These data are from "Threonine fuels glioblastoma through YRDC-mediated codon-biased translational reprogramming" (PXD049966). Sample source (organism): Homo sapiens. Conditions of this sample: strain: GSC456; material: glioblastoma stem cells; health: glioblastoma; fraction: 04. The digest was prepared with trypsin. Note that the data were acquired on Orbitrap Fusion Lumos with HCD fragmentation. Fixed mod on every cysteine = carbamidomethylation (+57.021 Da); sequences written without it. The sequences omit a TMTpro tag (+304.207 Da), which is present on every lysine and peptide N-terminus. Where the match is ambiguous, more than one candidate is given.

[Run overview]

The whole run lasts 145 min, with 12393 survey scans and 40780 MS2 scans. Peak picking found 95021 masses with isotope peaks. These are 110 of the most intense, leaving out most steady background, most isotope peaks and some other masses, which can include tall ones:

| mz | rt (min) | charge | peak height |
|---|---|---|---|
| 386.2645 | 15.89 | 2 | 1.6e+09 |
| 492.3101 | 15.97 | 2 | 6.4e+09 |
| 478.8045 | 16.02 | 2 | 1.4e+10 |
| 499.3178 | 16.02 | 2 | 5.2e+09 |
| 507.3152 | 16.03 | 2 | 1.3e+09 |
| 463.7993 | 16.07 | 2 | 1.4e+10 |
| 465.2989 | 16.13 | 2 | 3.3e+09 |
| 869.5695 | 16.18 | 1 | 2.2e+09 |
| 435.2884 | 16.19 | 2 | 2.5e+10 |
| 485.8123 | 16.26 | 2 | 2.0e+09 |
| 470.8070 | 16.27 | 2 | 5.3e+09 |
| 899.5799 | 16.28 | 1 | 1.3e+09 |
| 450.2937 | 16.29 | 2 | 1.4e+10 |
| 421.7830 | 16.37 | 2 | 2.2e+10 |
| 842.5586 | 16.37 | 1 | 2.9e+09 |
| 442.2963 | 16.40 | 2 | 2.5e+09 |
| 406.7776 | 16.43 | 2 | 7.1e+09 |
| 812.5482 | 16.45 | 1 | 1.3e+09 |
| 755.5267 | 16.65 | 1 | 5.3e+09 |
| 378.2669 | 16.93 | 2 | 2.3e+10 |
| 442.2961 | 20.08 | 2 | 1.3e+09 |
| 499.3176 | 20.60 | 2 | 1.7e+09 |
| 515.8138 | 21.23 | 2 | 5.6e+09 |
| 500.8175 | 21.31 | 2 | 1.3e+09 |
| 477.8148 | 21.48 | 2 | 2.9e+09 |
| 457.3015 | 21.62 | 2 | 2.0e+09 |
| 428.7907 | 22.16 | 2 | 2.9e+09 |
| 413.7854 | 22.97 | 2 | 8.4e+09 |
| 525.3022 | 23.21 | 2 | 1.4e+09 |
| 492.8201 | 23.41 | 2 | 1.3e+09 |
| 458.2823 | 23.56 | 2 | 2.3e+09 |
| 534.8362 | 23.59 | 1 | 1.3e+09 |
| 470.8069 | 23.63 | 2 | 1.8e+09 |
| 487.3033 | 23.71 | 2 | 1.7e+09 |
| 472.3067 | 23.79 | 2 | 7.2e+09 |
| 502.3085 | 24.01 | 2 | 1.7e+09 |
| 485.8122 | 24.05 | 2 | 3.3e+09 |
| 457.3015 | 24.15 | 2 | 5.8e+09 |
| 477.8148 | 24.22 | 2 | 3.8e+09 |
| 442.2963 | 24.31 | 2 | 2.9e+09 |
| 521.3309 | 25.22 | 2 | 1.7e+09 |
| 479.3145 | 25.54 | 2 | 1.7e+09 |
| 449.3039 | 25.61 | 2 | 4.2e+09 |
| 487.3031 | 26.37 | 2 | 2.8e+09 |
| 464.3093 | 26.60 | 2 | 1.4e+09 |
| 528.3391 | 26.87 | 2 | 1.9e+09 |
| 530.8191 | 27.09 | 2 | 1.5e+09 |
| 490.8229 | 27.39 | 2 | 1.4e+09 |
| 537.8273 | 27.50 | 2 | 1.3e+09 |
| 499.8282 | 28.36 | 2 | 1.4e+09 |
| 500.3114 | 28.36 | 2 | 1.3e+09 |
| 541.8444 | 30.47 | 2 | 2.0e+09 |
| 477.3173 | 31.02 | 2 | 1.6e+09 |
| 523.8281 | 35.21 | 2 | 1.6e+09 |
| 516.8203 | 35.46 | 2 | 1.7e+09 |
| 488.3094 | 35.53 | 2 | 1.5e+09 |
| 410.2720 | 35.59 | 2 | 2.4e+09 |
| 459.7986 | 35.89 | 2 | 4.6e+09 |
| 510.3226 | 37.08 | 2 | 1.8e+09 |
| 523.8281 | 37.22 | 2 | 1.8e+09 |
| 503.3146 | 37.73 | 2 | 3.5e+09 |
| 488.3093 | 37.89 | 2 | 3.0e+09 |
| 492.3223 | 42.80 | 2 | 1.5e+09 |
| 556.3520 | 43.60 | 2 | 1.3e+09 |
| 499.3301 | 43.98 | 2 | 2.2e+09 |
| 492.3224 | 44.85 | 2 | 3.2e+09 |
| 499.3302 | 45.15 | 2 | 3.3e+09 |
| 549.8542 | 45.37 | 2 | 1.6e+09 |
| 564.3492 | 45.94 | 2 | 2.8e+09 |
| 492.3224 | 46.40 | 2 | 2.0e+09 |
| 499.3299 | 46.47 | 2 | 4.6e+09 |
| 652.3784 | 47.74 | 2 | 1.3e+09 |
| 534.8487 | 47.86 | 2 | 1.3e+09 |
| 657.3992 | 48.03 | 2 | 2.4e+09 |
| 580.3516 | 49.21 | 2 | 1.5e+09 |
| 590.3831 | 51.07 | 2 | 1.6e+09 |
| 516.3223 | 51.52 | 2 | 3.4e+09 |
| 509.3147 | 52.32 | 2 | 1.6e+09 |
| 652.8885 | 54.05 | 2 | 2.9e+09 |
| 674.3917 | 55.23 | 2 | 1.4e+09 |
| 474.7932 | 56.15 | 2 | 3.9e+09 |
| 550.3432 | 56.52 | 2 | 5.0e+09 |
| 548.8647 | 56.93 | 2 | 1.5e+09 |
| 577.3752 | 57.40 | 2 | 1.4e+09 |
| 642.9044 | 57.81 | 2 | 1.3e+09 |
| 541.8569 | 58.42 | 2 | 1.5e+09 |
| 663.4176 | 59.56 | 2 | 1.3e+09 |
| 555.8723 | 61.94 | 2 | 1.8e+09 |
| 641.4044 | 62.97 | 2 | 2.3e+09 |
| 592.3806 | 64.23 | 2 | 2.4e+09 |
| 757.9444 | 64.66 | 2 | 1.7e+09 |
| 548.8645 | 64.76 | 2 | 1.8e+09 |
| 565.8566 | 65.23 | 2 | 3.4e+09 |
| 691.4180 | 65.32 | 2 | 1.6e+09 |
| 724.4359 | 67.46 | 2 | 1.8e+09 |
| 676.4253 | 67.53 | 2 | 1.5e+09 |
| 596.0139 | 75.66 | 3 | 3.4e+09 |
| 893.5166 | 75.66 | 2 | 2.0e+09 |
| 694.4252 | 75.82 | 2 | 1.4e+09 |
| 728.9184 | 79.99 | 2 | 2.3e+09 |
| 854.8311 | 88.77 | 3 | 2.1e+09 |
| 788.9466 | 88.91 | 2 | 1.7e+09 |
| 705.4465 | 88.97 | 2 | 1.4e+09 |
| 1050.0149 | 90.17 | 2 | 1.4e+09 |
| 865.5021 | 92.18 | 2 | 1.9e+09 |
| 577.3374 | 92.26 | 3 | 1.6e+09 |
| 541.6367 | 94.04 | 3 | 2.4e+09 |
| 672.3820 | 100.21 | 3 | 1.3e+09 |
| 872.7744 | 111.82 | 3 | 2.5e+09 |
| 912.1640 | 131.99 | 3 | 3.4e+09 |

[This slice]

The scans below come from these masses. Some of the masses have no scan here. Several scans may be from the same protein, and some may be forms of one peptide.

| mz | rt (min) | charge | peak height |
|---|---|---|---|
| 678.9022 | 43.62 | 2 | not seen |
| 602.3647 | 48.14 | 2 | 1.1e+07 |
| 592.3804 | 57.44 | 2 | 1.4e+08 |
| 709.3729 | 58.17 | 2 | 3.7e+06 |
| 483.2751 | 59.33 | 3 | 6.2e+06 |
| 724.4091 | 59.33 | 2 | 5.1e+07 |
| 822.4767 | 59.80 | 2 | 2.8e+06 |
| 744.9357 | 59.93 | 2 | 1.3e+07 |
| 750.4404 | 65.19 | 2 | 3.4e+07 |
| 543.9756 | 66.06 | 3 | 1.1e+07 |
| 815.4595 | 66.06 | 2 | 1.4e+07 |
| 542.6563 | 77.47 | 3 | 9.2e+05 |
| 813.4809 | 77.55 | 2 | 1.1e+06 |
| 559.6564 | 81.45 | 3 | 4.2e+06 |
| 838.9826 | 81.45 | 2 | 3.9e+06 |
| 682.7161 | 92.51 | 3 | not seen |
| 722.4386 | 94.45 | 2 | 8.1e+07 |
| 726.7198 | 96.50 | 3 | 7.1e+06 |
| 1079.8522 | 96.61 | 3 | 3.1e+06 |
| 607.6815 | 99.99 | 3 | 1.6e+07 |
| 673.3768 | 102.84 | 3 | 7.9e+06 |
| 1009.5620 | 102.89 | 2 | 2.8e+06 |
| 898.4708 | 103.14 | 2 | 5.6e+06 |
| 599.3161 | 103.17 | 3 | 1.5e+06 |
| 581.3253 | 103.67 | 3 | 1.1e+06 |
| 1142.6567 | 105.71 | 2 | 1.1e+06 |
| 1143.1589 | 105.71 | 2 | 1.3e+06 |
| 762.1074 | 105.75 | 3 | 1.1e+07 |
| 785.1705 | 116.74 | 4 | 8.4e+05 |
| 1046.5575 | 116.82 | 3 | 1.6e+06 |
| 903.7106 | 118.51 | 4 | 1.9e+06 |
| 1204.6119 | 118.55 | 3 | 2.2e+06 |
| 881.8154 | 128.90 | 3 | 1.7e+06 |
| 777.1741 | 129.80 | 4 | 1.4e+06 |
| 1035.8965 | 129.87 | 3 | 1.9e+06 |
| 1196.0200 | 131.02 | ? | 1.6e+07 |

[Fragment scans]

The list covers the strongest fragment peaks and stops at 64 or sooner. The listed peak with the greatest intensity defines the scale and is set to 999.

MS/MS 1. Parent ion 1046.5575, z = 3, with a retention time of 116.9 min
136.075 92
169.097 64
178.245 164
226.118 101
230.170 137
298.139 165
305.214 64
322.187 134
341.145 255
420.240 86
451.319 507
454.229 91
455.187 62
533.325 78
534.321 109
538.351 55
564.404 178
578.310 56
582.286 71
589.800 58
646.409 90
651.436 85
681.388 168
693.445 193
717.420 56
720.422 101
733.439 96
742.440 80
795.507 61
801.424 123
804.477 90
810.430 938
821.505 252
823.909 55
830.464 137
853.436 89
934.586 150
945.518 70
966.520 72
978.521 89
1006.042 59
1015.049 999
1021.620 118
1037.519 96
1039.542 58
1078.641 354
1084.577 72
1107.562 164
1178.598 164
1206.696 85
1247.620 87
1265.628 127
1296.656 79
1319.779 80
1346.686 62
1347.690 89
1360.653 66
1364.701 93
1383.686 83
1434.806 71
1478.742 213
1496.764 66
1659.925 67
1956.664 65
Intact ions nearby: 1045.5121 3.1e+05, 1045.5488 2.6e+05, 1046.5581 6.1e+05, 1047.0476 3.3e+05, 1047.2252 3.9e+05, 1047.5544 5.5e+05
Peak labels:
- 169.097: int(PA)
- 226.118: int(PQ)
- 298.139: int(EPA)
- 305.214: tag ion
- 341.145: int(PQD)
- 451.319: y1
- 454.229: int(PQDL)
- 455.187: int(NPQD)
- 534.321: b3
- 564.404: y2
- 582.286: int(PQDLQ)
- 681.388: b4
- 693.445: y3
- 804.477: y4-17
- 810.430: b5
- 821.505: y4
- 830.464: y12(2+)
- 934.586: y5
- 978.521: b7
- 1021.620: y6
- 1078.641: y7
- 1107.562: b8
- 1178.598: b9
- 1206.696: y8
- 1247.620: b10-18
- 1265.628: b10
- 1319.779: y9
- 1346.686: b11-18
- 1347.690: b11-18 isotope
- 1364.701: b11
- 1434.806: y10
- 1478.742: b12
- 1659.925: y12
Matches:
1) TGAFEPAEASVNPQDLQGSLQELK (almost certain)
Source protein: Notchless protein homolog 1 (NLE1, Q9NVX2)

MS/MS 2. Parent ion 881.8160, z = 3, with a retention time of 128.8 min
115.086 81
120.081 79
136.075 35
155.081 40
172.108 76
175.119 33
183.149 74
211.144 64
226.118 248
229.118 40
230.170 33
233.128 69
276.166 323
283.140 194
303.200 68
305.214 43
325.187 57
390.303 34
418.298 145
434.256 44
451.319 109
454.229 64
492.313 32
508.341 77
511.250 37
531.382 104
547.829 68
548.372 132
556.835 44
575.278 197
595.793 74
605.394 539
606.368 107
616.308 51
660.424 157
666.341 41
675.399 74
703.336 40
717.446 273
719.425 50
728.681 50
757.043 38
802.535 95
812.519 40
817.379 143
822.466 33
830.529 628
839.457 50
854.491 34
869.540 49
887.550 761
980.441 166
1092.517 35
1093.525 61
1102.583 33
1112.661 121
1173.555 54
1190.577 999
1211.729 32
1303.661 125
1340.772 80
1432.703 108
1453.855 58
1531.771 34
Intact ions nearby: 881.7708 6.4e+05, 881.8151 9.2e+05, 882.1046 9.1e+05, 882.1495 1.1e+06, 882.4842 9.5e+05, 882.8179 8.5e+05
Peak labels:
- 136.075: Imm-Y
- 155.081: int(GP)
- 175.119: y1
- 183.149: int(LP-28)
- 211.144: int(LP)
- 226.118: int(PQ)
- 229.118: int(VE)
- 276.166: y2
- 283.140: int(GPQ)
- 305.214: tag ion
- 325.187: int(PQV)
- 390.303: a1
- 418.298: b1
- 454.229: int(PQVE)
- 531.382: b2
- 575.278: y5
- 595.793: y10(2+)
- 616.308: int(PLYNQ)
- 660.424: b3
- 703.336: y6
- 717.446: b4
- 802.535: a5
- 812.519: b5-18
- 817.379: y7
- 830.529: b5
- 869.540: b6-18
- 887.550: b6
- 980.441: y8
- 1093.525: y9
- 1112.661: b8
- 1173.555: y10-17
- 1190.577: y10
- 1211.729: b9
- 1303.661: y11
- 1340.772: b10
- 1432.703: y12
- 1453.855: b11
- 1531.771: y13
Matches:
1) ILEGLGPQVELPLYNQPSDTR (almost certain)
Source protein: Nuclear receptor corepressor 2 (NCOR2, Q9Y618)

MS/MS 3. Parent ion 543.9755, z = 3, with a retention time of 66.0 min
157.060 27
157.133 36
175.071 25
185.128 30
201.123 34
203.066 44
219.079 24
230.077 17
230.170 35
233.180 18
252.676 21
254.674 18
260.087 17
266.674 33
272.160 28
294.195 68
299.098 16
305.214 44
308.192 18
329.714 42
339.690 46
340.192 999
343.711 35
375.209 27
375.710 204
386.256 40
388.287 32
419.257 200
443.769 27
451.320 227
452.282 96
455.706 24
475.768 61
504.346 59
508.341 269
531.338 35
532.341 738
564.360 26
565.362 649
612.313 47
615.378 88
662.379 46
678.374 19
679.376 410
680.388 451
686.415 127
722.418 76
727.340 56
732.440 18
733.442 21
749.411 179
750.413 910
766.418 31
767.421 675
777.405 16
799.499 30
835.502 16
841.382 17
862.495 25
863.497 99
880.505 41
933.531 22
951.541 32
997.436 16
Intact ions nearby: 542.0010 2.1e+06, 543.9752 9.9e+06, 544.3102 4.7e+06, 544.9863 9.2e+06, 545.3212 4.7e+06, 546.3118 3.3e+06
Peak labels:
- 157.133: int(AL-28)
- 175.071: int(SD-28)
- 185.128: int(AL)
- 201.123: int(LS)
- 203.066: int(SD)
- 219.079: int(M(+15.99)A)
- 230.077: int(DGG)
- 254.674: y2(2+)
- 260.087: int(SDG)
- 272.160: int(ALS)
- 305.214: tag ion
- 375.209: y5-18(2+)
- 419.257: b1
- 451.320: y1
- 504.346: a2
- 508.341: y2
- 532.341: b2
- 565.362: y3
- 615.378: b3-64
- 662.379: y4-18
- 679.376: b3
- 680.388: y4
- 686.415: b4-64
- 722.418: a4
- 749.411: y5-18
- 750.413: b4
- 767.421: y5
- 799.499: b5-64
- 835.502: a5
- 862.495: y6-18
- 863.497: b5
- 880.505: y6
- 933.531: y7-18
- 951.541: y7
Matches:
1) NIM(+15.99)ALSDGGK (almost certain)
Source protein: Calbindin (CALB1, P05937)

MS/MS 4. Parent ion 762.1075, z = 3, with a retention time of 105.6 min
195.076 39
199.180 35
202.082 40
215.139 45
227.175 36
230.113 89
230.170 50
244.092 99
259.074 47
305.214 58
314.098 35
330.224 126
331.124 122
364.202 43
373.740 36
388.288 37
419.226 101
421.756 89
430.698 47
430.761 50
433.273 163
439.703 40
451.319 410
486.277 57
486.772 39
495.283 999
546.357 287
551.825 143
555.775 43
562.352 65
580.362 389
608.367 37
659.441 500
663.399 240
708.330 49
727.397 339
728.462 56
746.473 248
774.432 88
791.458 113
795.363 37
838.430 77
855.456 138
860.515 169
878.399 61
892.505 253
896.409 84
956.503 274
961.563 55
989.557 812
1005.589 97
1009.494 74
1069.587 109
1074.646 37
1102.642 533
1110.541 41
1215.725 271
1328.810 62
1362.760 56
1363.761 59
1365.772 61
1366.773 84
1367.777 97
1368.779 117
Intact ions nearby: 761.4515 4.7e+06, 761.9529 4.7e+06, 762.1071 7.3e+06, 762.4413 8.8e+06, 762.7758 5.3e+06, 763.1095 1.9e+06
Peak labels:
- 199.180: int(LL-28)
- 202.082: int(SN)
- 215.139: int(LT)
- 227.175: int(LL)
- 230.113: int(TQ)
- 244.092: int(NE)
- 305.214: tag ion
- 331.124: int(SNE)
- 364.202: y3(2+)
- 419.226: y4-18(2+)
- 433.273: b1
- 451.319: y1
- 546.357: b2
- 562.352: y2-18
- 580.362: y2
- 659.441: b3
- 663.399: y3-64
- 727.397: y3
- 728.462: b4-18
- 746.473: b4
- 791.458: y4-64
- 838.430: y4-17
- 855.456: y4
- 860.515: b5
- 892.505: y5-64
- 956.503: y5
- 961.563: a6
- 989.557: b6
- 1005.589: y6-64
- 1069.587: y6
- 1074.646: a7
- 1102.642: b7
- 1215.725: b8
- 1328.810: b9
Matches:
1) QLLSNELLLTQM(+15.99)EK (almost certain)
Source protein: Exportin-5 (XPO5, Q9HAV4)

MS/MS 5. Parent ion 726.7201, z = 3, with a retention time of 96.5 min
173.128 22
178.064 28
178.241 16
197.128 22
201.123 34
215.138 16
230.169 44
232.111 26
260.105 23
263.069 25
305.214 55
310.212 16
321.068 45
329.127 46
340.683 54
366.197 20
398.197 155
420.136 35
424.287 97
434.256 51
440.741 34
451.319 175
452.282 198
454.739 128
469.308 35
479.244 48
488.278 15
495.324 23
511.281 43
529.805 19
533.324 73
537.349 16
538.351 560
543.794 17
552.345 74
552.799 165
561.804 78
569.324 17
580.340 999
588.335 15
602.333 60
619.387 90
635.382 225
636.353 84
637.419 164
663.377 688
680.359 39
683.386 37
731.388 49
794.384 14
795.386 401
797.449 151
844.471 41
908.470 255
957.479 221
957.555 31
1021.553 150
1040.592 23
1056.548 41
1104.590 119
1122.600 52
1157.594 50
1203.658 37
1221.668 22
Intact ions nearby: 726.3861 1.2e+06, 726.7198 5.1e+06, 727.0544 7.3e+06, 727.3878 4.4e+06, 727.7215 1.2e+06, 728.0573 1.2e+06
Peak labels:
- 173.128: int(TV-28)
- 197.128: int(IT-18)
- 201.123: int(TV)
- 215.138: int(IT)
- 232.111: int(VC-28)
- 260.105: int(VC)
- 263.069: int(M(+15.99)D)
- 305.214: tag ion
- 310.212: y3-18(2+)
- 321.068: int(CC)
- 420.136: int(VCC)
- 434.256: b1
- 451.319: y1
- 479.244: y5(2+)
- 533.324: b2
- 538.351: y2
- 637.419: y3
- 680.359: b3
- 683.386: y9-18(2+)
- 731.388: b4-64
- 795.386: b4
- 797.449: y4
- 844.471: b5-64
- 908.470: b5
- 957.479: y5
- 957.555: b6-64
- 1021.553: b6
- 1056.548: y6
- 1104.590: b7-18
- 1122.600: b7
- 1157.594: y7
- 1203.658: b8-18
- 1221.668: b8
Matches:
1) EVM(+15.99)DLITVCCVSK (almost certain)
Source protein: Exportin-5 (XPO5, Q9HAV4)

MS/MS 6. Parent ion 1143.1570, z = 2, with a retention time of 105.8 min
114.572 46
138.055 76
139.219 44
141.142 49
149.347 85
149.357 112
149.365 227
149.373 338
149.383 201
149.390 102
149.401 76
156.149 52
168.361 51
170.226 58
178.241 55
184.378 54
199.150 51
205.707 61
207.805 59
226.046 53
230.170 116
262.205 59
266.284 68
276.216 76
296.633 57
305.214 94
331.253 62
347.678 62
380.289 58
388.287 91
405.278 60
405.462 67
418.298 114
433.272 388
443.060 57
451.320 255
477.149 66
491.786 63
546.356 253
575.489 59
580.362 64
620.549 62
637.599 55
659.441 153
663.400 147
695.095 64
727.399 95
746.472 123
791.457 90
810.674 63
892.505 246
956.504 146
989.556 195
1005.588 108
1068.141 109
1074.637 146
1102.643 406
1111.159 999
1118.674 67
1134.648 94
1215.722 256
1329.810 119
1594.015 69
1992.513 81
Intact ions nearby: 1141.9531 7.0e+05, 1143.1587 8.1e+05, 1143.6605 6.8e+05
Peak labels:
- 305.214: tag ion
- 405.278: a1
- 433.272: b1
- 451.320: y1
- 546.356: b2
- 580.362: y2
- 659.441: b3
- 663.400: y3-64
- 727.399: y3
- 746.472: b4
- 791.457: y4-64
- 892.505: y5-64
- 956.504: y5
- 989.556: b6
- 1005.588: y6-64
- 1102.643: b7
- 1118.674: y7-64
- 1215.722: b8
Matches:
1) QLLSNELLLTQM(+15.99)EK isolated at M+1 (almost certain)
Source protein: Exportin-5 (XPO5, Q9HAV4)

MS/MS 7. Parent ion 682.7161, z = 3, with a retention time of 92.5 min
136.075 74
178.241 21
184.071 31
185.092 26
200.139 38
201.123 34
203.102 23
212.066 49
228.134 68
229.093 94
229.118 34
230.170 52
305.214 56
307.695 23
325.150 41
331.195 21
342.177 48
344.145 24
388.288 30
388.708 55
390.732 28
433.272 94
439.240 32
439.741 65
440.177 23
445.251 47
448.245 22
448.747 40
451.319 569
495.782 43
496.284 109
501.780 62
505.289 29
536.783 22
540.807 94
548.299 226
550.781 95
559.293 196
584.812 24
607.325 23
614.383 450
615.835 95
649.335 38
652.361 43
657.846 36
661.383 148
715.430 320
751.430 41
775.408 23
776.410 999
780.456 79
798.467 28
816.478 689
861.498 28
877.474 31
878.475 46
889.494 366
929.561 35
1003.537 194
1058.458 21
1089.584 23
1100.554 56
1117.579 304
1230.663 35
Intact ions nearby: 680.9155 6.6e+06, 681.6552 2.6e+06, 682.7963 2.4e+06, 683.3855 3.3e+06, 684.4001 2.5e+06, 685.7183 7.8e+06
Peak labels:
- 136.075: Imm-Y
- 185.092: int(TT-18)
- 200.139: int(IN-28)
- 201.123: int(DL-28)
- 203.102: int(TT)
- 228.134: int(IN)
- 229.093: int(NN)
- 229.118: int(DL)
- 305.214: tag ion
- 307.695: y2(2+)
- 342.177: int(INN)
- 344.145: int(DLD)
- 433.272: b1
- 451.319: y1
- 548.299: b2
- 614.383: y2
- 661.383: b3
- 715.430: y3
- 776.410: b4
- 798.467: y4-18
- 816.478: y4
- 861.498: a5
- 889.494: b5
- 929.561: y5
- 1003.537: b6
- 1089.584: a7
- 1100.554: b7-17
- 1117.579: b7
- 1230.663: b8
Matches:
1) QDLDINNITTYK (almost certain)
Source protein: Calbindin (CALB1, P05937)

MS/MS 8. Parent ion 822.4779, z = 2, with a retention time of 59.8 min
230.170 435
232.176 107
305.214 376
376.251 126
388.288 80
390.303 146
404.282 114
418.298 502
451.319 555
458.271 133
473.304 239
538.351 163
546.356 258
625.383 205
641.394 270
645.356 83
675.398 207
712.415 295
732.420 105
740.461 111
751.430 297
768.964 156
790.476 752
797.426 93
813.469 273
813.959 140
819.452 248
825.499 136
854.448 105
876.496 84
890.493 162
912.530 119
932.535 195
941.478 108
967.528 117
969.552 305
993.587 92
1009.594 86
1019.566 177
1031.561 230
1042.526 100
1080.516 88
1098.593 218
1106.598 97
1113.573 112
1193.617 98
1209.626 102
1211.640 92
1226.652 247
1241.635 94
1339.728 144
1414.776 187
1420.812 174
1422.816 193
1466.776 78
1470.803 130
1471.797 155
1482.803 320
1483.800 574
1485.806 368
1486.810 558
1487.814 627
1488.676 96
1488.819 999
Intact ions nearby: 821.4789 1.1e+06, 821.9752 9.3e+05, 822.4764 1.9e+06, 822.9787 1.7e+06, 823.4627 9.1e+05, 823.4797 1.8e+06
Peak labels:
- 305.214: tag ion
- 390.303: a1
- 418.298: b1
- 451.319: y1
- 538.351: y2
- 546.356: b2
- 625.383: y3
- 675.398: b3
- 712.415: y4
- 732.420: b4
- 813.469: precursor-18(2+)
- 813.959: precursor-17(2+)
- 819.452: b5
- 825.499: y5
- 912.530: y6
- 932.535: b6
- 969.552: y7
- 1019.566: b7
- 1098.593: y8
- 1106.598: b8
- 1209.626: y9-17
- 1226.652: y9
Matches:
1) LQEGSLSSSK (almost certain)
Source protein: Nuclear receptor corepressor 2 (NCOR2, Q9Y618)

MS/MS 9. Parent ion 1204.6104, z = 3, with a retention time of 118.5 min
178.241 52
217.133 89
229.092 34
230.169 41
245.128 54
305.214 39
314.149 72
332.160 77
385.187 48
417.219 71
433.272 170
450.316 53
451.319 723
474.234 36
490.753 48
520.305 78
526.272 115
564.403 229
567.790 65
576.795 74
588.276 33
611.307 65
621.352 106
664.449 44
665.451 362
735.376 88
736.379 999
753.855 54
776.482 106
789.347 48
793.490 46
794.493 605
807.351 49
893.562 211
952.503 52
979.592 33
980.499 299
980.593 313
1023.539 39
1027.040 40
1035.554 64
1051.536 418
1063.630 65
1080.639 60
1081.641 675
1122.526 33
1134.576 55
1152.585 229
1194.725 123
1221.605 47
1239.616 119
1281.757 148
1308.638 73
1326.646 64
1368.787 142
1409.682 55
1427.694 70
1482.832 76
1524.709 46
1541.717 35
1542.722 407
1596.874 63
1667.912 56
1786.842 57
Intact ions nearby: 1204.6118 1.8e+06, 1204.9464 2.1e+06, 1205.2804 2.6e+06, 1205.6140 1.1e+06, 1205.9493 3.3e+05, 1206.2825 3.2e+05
Peak labels:
- 217.133: int(PF-28)
- 229.092: int(NN)
- 245.128: int(PF)
- 305.214: tag ion
- 314.149: int(PFS-18)
- 332.160: int(PFS)
- 433.272: b1
- 451.319: y1
- 474.234: int(PFSAA)
- 520.305: b2
- 564.403: y2
- 588.276: int(PFSAAN)
- 621.352: b3
- 665.451: y3
- 736.379: b4
- 776.482: y4-18
- 794.493: y4
- 893.562: y5
- 952.503: a6
- 980.499: b6
- 980.593: y6
- 1023.539: a7
- 1027.040: y17-17(2+)
- 1035.554: y17(2+)
- 1051.536: b7
- 1063.630: y7-18
- 1081.641: y7
- 1134.576: b8-18
- 1152.585: b8
- 1194.725: y8
- 1221.605: b9-18
- 1239.616: b9
- 1281.757: y9
- 1308.638: b10-18
- 1326.646: b10
- 1368.787: y10
- 1409.682: b11-18
- 1427.694: b11
- 1482.832: y11
- 1524.709: b12-18
- 1542.722: b12
- 1596.874: y12
- 1667.912: y13
- 1786.842: b14
Matches:
1) QSTDPFATSSTDPFSAANNSSITSVETLK (almost certain)
Source protein: Epidermal growth factor receptor substrate 15 (EPS15, P42566)

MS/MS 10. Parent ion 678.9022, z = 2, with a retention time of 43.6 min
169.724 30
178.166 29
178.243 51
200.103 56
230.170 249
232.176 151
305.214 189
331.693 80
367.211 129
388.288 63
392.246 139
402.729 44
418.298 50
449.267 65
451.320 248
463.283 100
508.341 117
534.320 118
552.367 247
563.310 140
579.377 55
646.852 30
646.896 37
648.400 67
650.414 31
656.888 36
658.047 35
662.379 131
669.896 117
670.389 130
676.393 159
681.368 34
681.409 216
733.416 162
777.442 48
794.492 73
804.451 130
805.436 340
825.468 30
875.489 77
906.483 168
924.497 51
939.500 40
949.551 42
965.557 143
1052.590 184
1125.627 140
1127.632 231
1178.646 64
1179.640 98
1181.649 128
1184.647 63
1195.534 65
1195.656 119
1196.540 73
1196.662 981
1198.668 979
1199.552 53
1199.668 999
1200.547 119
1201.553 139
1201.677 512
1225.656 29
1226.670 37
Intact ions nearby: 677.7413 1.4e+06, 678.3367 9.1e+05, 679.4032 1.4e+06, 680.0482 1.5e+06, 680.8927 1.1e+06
Peak labels:
- 305.214: tag ion
- 392.246: b1
- 449.267: b2
- 451.320: y1
- 552.367: y2
- 563.310: b3
- 648.400: a4
- 669.896: precursor-18(2+)
- 670.389: precursor-17(2+)
- 676.393: b4
- 681.409: y3
- 777.442: a5
- 794.492: y4
- 805.436: b5
- 906.483: b6
- 965.557: y6
Matches:
1) SGNLETK (almost certain)
Source protein: Non-selective voltage-gated ion channel VDAC3 (VDAC3, Q9Y277)

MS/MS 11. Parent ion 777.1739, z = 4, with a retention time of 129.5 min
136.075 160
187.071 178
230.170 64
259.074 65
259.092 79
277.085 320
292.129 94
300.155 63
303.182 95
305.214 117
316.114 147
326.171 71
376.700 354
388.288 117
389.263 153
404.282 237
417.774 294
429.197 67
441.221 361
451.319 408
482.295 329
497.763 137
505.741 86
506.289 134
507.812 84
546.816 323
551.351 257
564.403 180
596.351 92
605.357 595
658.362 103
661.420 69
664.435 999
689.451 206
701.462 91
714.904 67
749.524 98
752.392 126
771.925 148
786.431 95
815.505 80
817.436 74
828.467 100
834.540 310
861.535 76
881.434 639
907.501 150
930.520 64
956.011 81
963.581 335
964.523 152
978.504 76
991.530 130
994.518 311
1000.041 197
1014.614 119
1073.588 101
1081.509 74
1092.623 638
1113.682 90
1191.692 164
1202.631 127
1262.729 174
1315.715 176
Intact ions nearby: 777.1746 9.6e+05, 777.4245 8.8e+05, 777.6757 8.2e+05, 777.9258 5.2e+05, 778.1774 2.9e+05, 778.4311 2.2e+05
Peak labels:
- 305.214: tag ion
- 451.319: y1
- 506.289: b2
- 564.403: y2
- 605.357: b3
- 658.362: y8(2+)
- 701.462: y3
- 714.904: y9(2+)
- 752.392: b4
- 771.925: y10(2+)
- 815.505: y4
- 817.436: b5-64
- 828.467: y11(2+)
- 881.434: b5
- 907.501: y13(2+)
- 930.520: b6-64
- 956.011: y14-17(2+)
- 964.523: y14(2+)
- 991.530: y15-17(2+)
- 994.518: b6
- 1000.041: y15(2+)
- 1073.588: y6
- 1202.631: y7
- 1315.715: y8
Matches:
1) NSVM(+15.99)ELIANGTLNILEEENHIK (almost certain)
Source protein: Exportin-5 (XPO5, Q9HAV4)

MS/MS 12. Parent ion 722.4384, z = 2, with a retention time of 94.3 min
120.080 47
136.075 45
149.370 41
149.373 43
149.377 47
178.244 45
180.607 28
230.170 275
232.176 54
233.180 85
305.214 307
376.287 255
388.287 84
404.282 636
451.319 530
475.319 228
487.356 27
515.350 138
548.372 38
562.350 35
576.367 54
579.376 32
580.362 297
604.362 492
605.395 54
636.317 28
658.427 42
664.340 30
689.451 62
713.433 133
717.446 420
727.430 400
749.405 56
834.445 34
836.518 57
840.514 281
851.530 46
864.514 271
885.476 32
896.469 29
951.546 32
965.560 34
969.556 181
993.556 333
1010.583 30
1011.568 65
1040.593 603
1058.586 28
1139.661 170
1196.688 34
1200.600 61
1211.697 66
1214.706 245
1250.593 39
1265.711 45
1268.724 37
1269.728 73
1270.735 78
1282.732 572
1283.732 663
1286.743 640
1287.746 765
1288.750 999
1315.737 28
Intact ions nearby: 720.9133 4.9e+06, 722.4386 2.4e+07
Peak labels:
- 120.080: Imm-F
- 305.214: tag ion
- 376.287: a1
- 404.282: b1
- 451.319: y1
- 475.319: b2
- 562.350: y2-18
- 576.367: a3
- 580.362: y2
- 604.362: b3
- 689.451: a4
- 713.433: precursor-18(2+)
- 717.446: b4
- 727.430: y3
- 836.518: a5
- 840.514: y4
- 864.514: b5
- 951.546: y5-18
- 965.560: a6
- 969.556: y5
- 993.556: b6
- 1040.593: y6
Matches:
1) VAELFEK (almost certain)
Source protein: Sorting nexin-5 (SNX5, Q9Y5X3)

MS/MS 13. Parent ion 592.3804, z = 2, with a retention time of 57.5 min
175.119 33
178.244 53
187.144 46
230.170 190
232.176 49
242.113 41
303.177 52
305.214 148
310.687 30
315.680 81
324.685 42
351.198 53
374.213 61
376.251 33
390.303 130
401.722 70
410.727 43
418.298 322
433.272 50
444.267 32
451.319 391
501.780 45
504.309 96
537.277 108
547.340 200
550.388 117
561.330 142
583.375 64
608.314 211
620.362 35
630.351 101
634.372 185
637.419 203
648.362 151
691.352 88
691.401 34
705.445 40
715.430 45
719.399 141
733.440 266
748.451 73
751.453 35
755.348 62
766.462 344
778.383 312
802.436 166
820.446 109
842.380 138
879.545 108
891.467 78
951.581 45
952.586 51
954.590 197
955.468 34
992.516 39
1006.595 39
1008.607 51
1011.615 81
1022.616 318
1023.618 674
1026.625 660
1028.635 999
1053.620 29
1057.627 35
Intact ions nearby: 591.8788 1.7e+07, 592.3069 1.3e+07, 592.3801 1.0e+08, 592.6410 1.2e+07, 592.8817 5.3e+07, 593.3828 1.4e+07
Peak labels: none
Matches: no reliable match

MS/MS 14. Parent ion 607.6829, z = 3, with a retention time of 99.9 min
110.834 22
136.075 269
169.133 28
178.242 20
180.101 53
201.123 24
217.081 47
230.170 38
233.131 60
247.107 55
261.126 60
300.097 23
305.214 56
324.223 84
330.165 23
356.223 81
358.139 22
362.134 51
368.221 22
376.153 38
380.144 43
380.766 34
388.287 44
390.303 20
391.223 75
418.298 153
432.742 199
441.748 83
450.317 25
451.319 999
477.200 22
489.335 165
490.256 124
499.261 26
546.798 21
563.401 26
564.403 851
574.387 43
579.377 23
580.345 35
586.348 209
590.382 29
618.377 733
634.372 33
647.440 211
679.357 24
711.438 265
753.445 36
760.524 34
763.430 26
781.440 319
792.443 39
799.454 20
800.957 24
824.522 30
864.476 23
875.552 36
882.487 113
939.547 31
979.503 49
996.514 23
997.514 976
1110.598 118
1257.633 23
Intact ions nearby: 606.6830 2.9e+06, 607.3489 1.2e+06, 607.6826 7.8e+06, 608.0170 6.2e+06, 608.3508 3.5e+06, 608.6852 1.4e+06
Peak labels:
- 136.075: Imm-Y
- 217.081: int(TD)
- 233.131: int(LM(+15.99)-28)
- 261.126: int(LM(+15.99))
- 305.214: tag ion
- 324.223: y3-64(2+)
- 330.165: int(TDL)
- 356.223: y3(2+)
- 362.134: int(YTD-18)
- 376.153: int(DLM(+15.99))
- 380.144: int(YTD)
- 390.303: a1
- 418.298: b1
- 451.319: y1
- 477.200: int(TDLM(+15.99))
- 489.335: b2
- 564.403: y2
- 586.348: precursor-64(3+)
- 590.382: a3
- 618.377: b3
- 647.440: y3-64
- 711.438: y3
- 753.445: a4
- 760.524: y4-64
- 763.430: b4-18
- 781.440: b4
- 824.522: y4
- 864.476: b5-18
- 875.552: y5-64
- 882.487: b5
- 939.547: y5
- 979.503: b6-18
- 997.514: b6
- 1110.598: b7
- 1257.633: b8
Matches:
1) LAEYTDLM(+15.99)LK (almost certain)
Source protein: Calbindin (CALB1, P05937)

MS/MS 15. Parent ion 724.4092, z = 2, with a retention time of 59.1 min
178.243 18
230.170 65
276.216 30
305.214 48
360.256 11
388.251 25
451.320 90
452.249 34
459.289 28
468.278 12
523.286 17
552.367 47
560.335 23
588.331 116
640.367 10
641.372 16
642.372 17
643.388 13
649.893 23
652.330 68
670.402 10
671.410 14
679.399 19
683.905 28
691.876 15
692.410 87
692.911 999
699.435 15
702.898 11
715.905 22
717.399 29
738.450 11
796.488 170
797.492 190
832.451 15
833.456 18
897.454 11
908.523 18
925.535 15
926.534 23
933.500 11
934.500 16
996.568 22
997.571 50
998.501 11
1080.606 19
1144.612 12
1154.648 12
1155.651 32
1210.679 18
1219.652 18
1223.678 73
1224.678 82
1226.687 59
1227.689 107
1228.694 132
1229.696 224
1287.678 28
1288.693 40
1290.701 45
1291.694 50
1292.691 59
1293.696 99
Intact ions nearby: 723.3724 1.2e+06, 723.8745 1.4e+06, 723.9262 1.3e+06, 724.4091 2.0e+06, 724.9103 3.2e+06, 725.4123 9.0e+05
Peak labels:
- 305.214: tag ion
- 451.320: y1
- 452.249: b1
- 459.289: b2-64
- 523.286: b2
- 552.367: y2
- 588.331: b3-64
- 652.330: b3
- 692.410: precursor-64(2+)
- 699.435: y3
- 796.488: y4
- 832.451: b5-64
- 925.535: y5
- 933.500: b6-64
- 996.568: y6
Matches:
1) M(+15.99)AEPFTK (highly likely)
Source protein: Exportin-5 (XPO5, Q9HAV4)

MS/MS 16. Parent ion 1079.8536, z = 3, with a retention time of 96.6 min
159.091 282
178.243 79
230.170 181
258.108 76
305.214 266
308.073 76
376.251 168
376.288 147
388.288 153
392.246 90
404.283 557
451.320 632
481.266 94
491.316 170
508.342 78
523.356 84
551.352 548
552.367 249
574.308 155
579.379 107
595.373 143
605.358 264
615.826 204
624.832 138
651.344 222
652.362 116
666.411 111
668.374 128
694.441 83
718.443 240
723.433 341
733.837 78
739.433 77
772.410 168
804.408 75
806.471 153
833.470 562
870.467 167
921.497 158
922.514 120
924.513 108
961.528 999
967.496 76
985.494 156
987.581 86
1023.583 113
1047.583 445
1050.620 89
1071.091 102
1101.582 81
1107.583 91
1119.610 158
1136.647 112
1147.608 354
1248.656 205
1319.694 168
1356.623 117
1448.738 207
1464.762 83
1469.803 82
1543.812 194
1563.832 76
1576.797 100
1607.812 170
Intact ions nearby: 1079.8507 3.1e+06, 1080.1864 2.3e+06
Peak labels:
- 159.091: Imm-W
- 258.108: int(EQ)
- 305.214: tag ion
- 308.073: int(CM(+15.99))
- 392.246: b1
- 451.320: y1
- 491.316: b2
- 552.367: y2
- 605.358: b3
- 666.411: y3
- 718.443: b4
- 723.433: y4
- 806.471: y5-64
- 833.470: b5
- 870.467: y5
- 921.497: y6-64
- 961.528: b6
- 985.494: y6
- 1119.610: a7
- 1147.608: b7
- 1248.656: b8
- 1319.694: b9
- 1356.623: y9-64
- 1448.738: b10
- 1576.797: b11
Matches:
1) SVNLDQWTAEQIQCM(+15.99)QDM(+15.99)GNTK (almost certain)
Source protein: Stromal membrane-associated protein 1 (SMAP1, Q8IYB5)

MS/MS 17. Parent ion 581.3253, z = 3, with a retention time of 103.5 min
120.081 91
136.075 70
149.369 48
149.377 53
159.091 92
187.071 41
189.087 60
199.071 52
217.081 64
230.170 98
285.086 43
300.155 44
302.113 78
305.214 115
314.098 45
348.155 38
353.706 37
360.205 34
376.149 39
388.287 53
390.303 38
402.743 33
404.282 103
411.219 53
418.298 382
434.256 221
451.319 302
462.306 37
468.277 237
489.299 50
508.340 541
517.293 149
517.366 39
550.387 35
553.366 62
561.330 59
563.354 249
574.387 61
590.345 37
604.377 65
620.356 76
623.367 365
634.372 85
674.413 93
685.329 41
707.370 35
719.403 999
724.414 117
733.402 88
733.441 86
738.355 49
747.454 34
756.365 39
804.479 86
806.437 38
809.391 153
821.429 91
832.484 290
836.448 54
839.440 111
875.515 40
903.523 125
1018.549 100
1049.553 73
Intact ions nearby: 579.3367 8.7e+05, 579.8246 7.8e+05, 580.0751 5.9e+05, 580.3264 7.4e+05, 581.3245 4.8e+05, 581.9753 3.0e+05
Peak labels:
- 159.091: Imm-W
- 187.071: int(AD)
- 189.087: int(DT-28)
- 199.071: int(DT-18)
- 217.081: int(DT)
- 300.155: int(DLA)
- 302.113: int(WD)
- 305.214: tag ion
- 353.706: y4-18(2+)
- 390.303: a1
- 411.219: y5-18(2+)
- 418.298: b1
- 451.319: y1
- 508.340: y2
- 604.377: b2
- 623.367: y3
- 719.403: b3
- 724.414: y4
- 821.429: y5-18
- 832.484: b4
- 839.440: y5
- 903.523: b5
- 1018.549: b6
Matches:
1) IWDLADTDGK (almost certain)
Source protein: Epidermal growth factor receptor substrate 15 (EPS15, P42566)

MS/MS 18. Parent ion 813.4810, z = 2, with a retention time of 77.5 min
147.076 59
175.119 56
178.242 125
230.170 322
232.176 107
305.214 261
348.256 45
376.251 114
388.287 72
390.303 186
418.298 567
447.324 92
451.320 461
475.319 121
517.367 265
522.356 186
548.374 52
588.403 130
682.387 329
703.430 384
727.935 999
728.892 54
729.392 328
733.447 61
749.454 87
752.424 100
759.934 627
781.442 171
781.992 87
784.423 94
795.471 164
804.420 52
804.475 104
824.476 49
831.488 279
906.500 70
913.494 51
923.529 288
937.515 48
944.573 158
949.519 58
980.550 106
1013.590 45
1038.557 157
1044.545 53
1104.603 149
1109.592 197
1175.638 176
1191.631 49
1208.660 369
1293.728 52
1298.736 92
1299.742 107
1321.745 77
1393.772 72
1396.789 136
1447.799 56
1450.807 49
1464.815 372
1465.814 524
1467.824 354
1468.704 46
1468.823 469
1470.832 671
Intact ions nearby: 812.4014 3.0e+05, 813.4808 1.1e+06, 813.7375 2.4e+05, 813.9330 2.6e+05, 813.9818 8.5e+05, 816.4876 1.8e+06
Peak labels:
- 305.214: tag ion
- 390.303: a1
- 418.298: b1
- 451.320: y1
- 517.367: b2
- 522.356: y2
- 588.403: b3
- 682.387: y3
- 703.430: b4
- 795.471: y4
- 804.475: precursor-18(2+)
- 831.488: b5
- 906.500: y5-17
- 923.529: y5
- 944.573: b6
- 1038.557: y6
- 1104.603: b7
- 1109.592: y7
- 1175.638: b8
- 1191.631: y8-17
- 1208.660: y8
Matches:
1) IVADQLCAK (almost certain)
Source protein: IST1 homolog (IST1, P53990)

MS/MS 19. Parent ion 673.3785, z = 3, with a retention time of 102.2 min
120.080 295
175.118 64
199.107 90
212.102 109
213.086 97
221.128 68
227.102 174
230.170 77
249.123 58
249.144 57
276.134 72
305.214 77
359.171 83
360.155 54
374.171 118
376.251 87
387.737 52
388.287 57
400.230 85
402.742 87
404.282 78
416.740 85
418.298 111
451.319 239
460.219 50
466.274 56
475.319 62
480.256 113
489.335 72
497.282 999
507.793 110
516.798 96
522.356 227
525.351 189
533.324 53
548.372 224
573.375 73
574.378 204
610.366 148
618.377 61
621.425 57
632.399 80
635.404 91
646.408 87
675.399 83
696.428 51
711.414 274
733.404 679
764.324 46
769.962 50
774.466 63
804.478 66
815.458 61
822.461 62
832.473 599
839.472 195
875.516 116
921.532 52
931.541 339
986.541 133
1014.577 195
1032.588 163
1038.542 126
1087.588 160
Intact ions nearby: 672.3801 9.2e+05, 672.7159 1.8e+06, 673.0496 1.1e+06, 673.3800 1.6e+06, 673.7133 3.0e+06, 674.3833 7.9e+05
Peak labels:
- 120.080: Imm-F
- 175.118: y1
- 221.128: int(TF-28)
- 249.123: int(TF)
- 249.144: y4(2+)
- 276.134: int(FQ)
- 305.214: tag ion
- 400.230: y3
- 418.298: b1
- 480.256: y4-17
- 489.335: b2
- 497.282: y4
- 610.366: y5
- 618.377: b3
- 711.414: y6
- 733.404: b4
- 804.478: a5
- 832.473: b5
- 839.472: y7
- 931.541: b6
- 986.541: y8
- 1014.577: b7-18
- 1032.588: b7
- 1087.588: y9
Matches:
1) LAEDVVTFQTLPPQR (almost certain)
Source protein: Exportin-5 (XPO5, Q9HAV4)

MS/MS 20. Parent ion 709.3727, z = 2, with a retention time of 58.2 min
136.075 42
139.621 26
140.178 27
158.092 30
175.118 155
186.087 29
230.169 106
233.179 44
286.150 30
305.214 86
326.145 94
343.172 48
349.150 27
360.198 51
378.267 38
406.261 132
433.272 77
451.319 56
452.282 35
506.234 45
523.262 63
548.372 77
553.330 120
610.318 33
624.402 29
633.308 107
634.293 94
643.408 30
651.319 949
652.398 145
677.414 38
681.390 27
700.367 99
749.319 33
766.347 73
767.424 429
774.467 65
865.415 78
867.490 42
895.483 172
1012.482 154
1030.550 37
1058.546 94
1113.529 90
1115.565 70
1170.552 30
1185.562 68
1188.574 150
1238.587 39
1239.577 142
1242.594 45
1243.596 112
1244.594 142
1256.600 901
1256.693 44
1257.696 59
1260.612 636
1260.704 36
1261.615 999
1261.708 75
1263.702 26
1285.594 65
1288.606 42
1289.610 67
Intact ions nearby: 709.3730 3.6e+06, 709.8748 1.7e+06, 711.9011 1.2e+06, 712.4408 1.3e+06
Peak labels:
- 136.075: Imm-Y
- 158.092: y1-17
- 175.118: y1
- 286.150: y2-17
- 305.214: tag ion
- 343.172: y3-17
- 349.150: int(QYG)
- 360.198: y3
- 378.267: a1
- 406.261: b1
- 506.234: y4-17
- 523.262: y4
- 553.330: b2
- 624.402: a3
- 634.293: y5-17
- 651.319: y5
- 652.398: b3
- 700.367: precursor-18(2+)
- 749.319: y6-17
- 766.347: y6
- 767.424: b4
- 865.415: y7
- 867.490: a5
- 895.483: b5
- 1012.482: y8
- 1030.550: a6
- 1058.546: b6
- 1115.565: b7
Matches:
1) TFVDQYGQR (almost certain)
Source protein: Calbindin (CALB1, P05937)

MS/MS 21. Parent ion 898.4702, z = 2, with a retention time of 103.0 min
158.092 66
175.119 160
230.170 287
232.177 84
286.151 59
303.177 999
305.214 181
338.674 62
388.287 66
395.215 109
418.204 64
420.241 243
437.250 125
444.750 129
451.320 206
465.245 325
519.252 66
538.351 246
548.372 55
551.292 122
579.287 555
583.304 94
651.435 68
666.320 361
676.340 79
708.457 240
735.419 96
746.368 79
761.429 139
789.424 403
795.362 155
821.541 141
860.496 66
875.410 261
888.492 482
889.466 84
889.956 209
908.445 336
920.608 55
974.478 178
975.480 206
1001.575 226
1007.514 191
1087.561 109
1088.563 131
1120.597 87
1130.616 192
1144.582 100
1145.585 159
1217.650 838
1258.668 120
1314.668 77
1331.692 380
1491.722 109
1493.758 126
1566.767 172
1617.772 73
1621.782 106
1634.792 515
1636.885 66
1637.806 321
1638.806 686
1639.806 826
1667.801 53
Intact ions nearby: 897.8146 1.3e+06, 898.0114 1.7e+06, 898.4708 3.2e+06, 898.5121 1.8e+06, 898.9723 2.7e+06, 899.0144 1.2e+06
Peak labels:
- 305.214: tag ion
- 437.250: a1
- 451.320: y1
- 465.245: b1
- 551.292: a2
- 579.287: b2
- 666.320: b3
- 795.362: b4
- 889.466: precursor-18(2+)
- 889.956: precursor-17(2+)
- 1001.575: y5
- 1130.616: y6
- 1217.650: y7
- 1314.668: y8-17
- 1331.692: y8
Matches:
1) CNSEWVHQK (highly likely)
Source protein: Netrin receptor UNC5C (UNC5C, O95185)

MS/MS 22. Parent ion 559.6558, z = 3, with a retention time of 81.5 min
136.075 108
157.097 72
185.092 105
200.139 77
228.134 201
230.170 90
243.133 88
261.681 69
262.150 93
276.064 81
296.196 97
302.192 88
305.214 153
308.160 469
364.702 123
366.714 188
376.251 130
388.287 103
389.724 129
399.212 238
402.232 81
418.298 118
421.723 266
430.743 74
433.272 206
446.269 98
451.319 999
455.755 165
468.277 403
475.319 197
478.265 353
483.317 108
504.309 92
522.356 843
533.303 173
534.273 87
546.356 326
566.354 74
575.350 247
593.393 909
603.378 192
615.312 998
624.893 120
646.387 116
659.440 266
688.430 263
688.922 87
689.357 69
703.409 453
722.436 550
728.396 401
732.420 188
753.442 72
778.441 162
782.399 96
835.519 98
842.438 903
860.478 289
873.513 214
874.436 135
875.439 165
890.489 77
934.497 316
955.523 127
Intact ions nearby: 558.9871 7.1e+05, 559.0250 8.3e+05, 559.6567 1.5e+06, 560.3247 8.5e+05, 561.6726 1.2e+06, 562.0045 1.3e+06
Peak labels:
- 136.075: Imm-Y
- 200.139: int(LN-28)
- 228.134: int(LN)
- 243.133: int(IE)
- 261.681: y2(2+)
- 305.214: tag ion
- 451.319: y1
- 468.277: b1
- 522.356: y2
- 593.393: y3
- 615.312: b2
- 722.436: y4
- 728.396: b3
- 778.441: b4-64
- 835.519: y5
- 842.438: b4
- 955.523: b5
Matches:
1) YM(+15.99)LNIEAAK (almost certain)
Source protein: Sorting nexin-5 (SNX5, Q9Y5X3)

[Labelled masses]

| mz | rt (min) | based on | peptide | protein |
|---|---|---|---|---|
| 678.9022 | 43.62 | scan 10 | SGNLETK | VDAC3 |
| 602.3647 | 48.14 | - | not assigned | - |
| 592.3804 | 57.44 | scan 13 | not assigned | - |
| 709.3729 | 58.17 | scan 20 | TFVDQYGQR | CALB1 |
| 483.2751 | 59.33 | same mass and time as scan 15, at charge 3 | M(+15.99)AEPFTK | XPO5 |
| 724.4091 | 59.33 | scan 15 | M(+15.99)AEPFTK | XPO5 |
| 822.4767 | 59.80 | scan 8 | LQEGSLSSSK | NCOR2 |
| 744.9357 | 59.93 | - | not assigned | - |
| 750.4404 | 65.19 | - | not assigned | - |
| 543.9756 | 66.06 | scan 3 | NIM(+15.99)ALSDGGK | CALB1 |
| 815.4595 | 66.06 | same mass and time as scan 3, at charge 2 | NIM(+15.99)ALSDGGK | CALB1 |
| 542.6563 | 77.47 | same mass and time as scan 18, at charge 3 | IVADQLCAK | IST1 |
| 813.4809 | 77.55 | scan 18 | IVADQLCAK | IST1 |
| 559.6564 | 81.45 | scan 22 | YM(+15.99)LNIEAAK | SNX5 |
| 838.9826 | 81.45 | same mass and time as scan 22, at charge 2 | YM(+15.99)LNIEAAK | SNX5 |
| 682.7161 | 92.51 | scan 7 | QDLDINNITTYK | CALB1 |
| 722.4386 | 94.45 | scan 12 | VAELFEK | SNX5 |
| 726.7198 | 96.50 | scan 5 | EVM(+15.99)DLITVCCVSK | XPO5 |
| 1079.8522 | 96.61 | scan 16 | SVNLDQWTAEQIQCM(+15.99)QDM(+15.99)GNTK | SMAP1 |
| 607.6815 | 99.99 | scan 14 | LAEYTDLM(+15.99)LK | CALB1 |
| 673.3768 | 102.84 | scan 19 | LAEDVVTFQTLPPQR | XPO5 |
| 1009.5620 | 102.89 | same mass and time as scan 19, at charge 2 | LAEDVVTFQTLPPQR | XPO5 |
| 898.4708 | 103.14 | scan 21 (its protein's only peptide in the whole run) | CNSEWVHQK | UNC5C (rests on one peptide) |
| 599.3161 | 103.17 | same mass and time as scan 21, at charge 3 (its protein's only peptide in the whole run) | CNSEWVHQK | UNC5C (rests on one peptide) |
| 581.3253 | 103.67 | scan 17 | IWDLADTDGK | EPS15 |
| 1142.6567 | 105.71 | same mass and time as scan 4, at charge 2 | QLLSNELLLTQM(+15.99)EK | XPO5 |
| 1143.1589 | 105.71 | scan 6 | QLLSNELLLTQM(+15.99)EK isolated at M+1 | XPO5 |
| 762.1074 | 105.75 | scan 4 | QLLSNELLLTQM(+15.99)EK | XPO5 |
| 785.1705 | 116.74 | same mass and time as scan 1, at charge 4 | TGAFEPAEASVNPQDLQGSLQELK | NLE1 |
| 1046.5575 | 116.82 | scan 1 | TGAFEPAEASVNPQDLQGSLQELK | NLE1 |
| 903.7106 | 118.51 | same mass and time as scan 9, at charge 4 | QSTDPFATSSTDPFSAANNSSITSVETLK | EPS15 |
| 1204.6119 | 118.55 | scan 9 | QSTDPFATSSTDPFSAANNSSITSVETLK | EPS15 |
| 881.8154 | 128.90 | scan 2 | ILEGLGPQVELPLYNQPSDTR | NCOR2 |
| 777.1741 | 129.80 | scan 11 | NSVM(+15.99)ELIANGTLNILEEENHIK | XPO5 |
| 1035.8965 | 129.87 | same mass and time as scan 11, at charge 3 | NSVM(+15.99)ELIANGTLNILEEENHIK | XPO5 |
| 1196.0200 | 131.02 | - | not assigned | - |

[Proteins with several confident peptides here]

- Scans 2 and 8: 2 peptides of Nuclear receptor corepressor 2 (NCOR2, Q9Y618). These scans cover residues 244-264 and 1569-1578 of its 2514 residues.
- Scans 3, 7, 14 and 20: 4 peptides of Calbindin (CALB1, P05937). These scans cover residues 60-68, 143-152, 224-235 and 237-246 of its 261 residues.
- Scans 4, 5, 6, 11, 15 and 19: 5 peptides of Exportin-5 (XPO5, Q9HAV4). These scans cover residues 92-113, 160-174, 632-645, 795-801 and 968-980 of its 1204 residues.
- Scans 9 and 17: 2 peptides of Epidermal growth factor receptor substrate 15 (EPS15, P42566). These scans cover residues 56-65 and 661-689 of its 896 residues.
- Scans 12 and 22: 2 peptides of Sorting nexin-5 (SNX5, Q9Y5X3). These scans cover residues 269-275 and 298-306 of its 404 residues.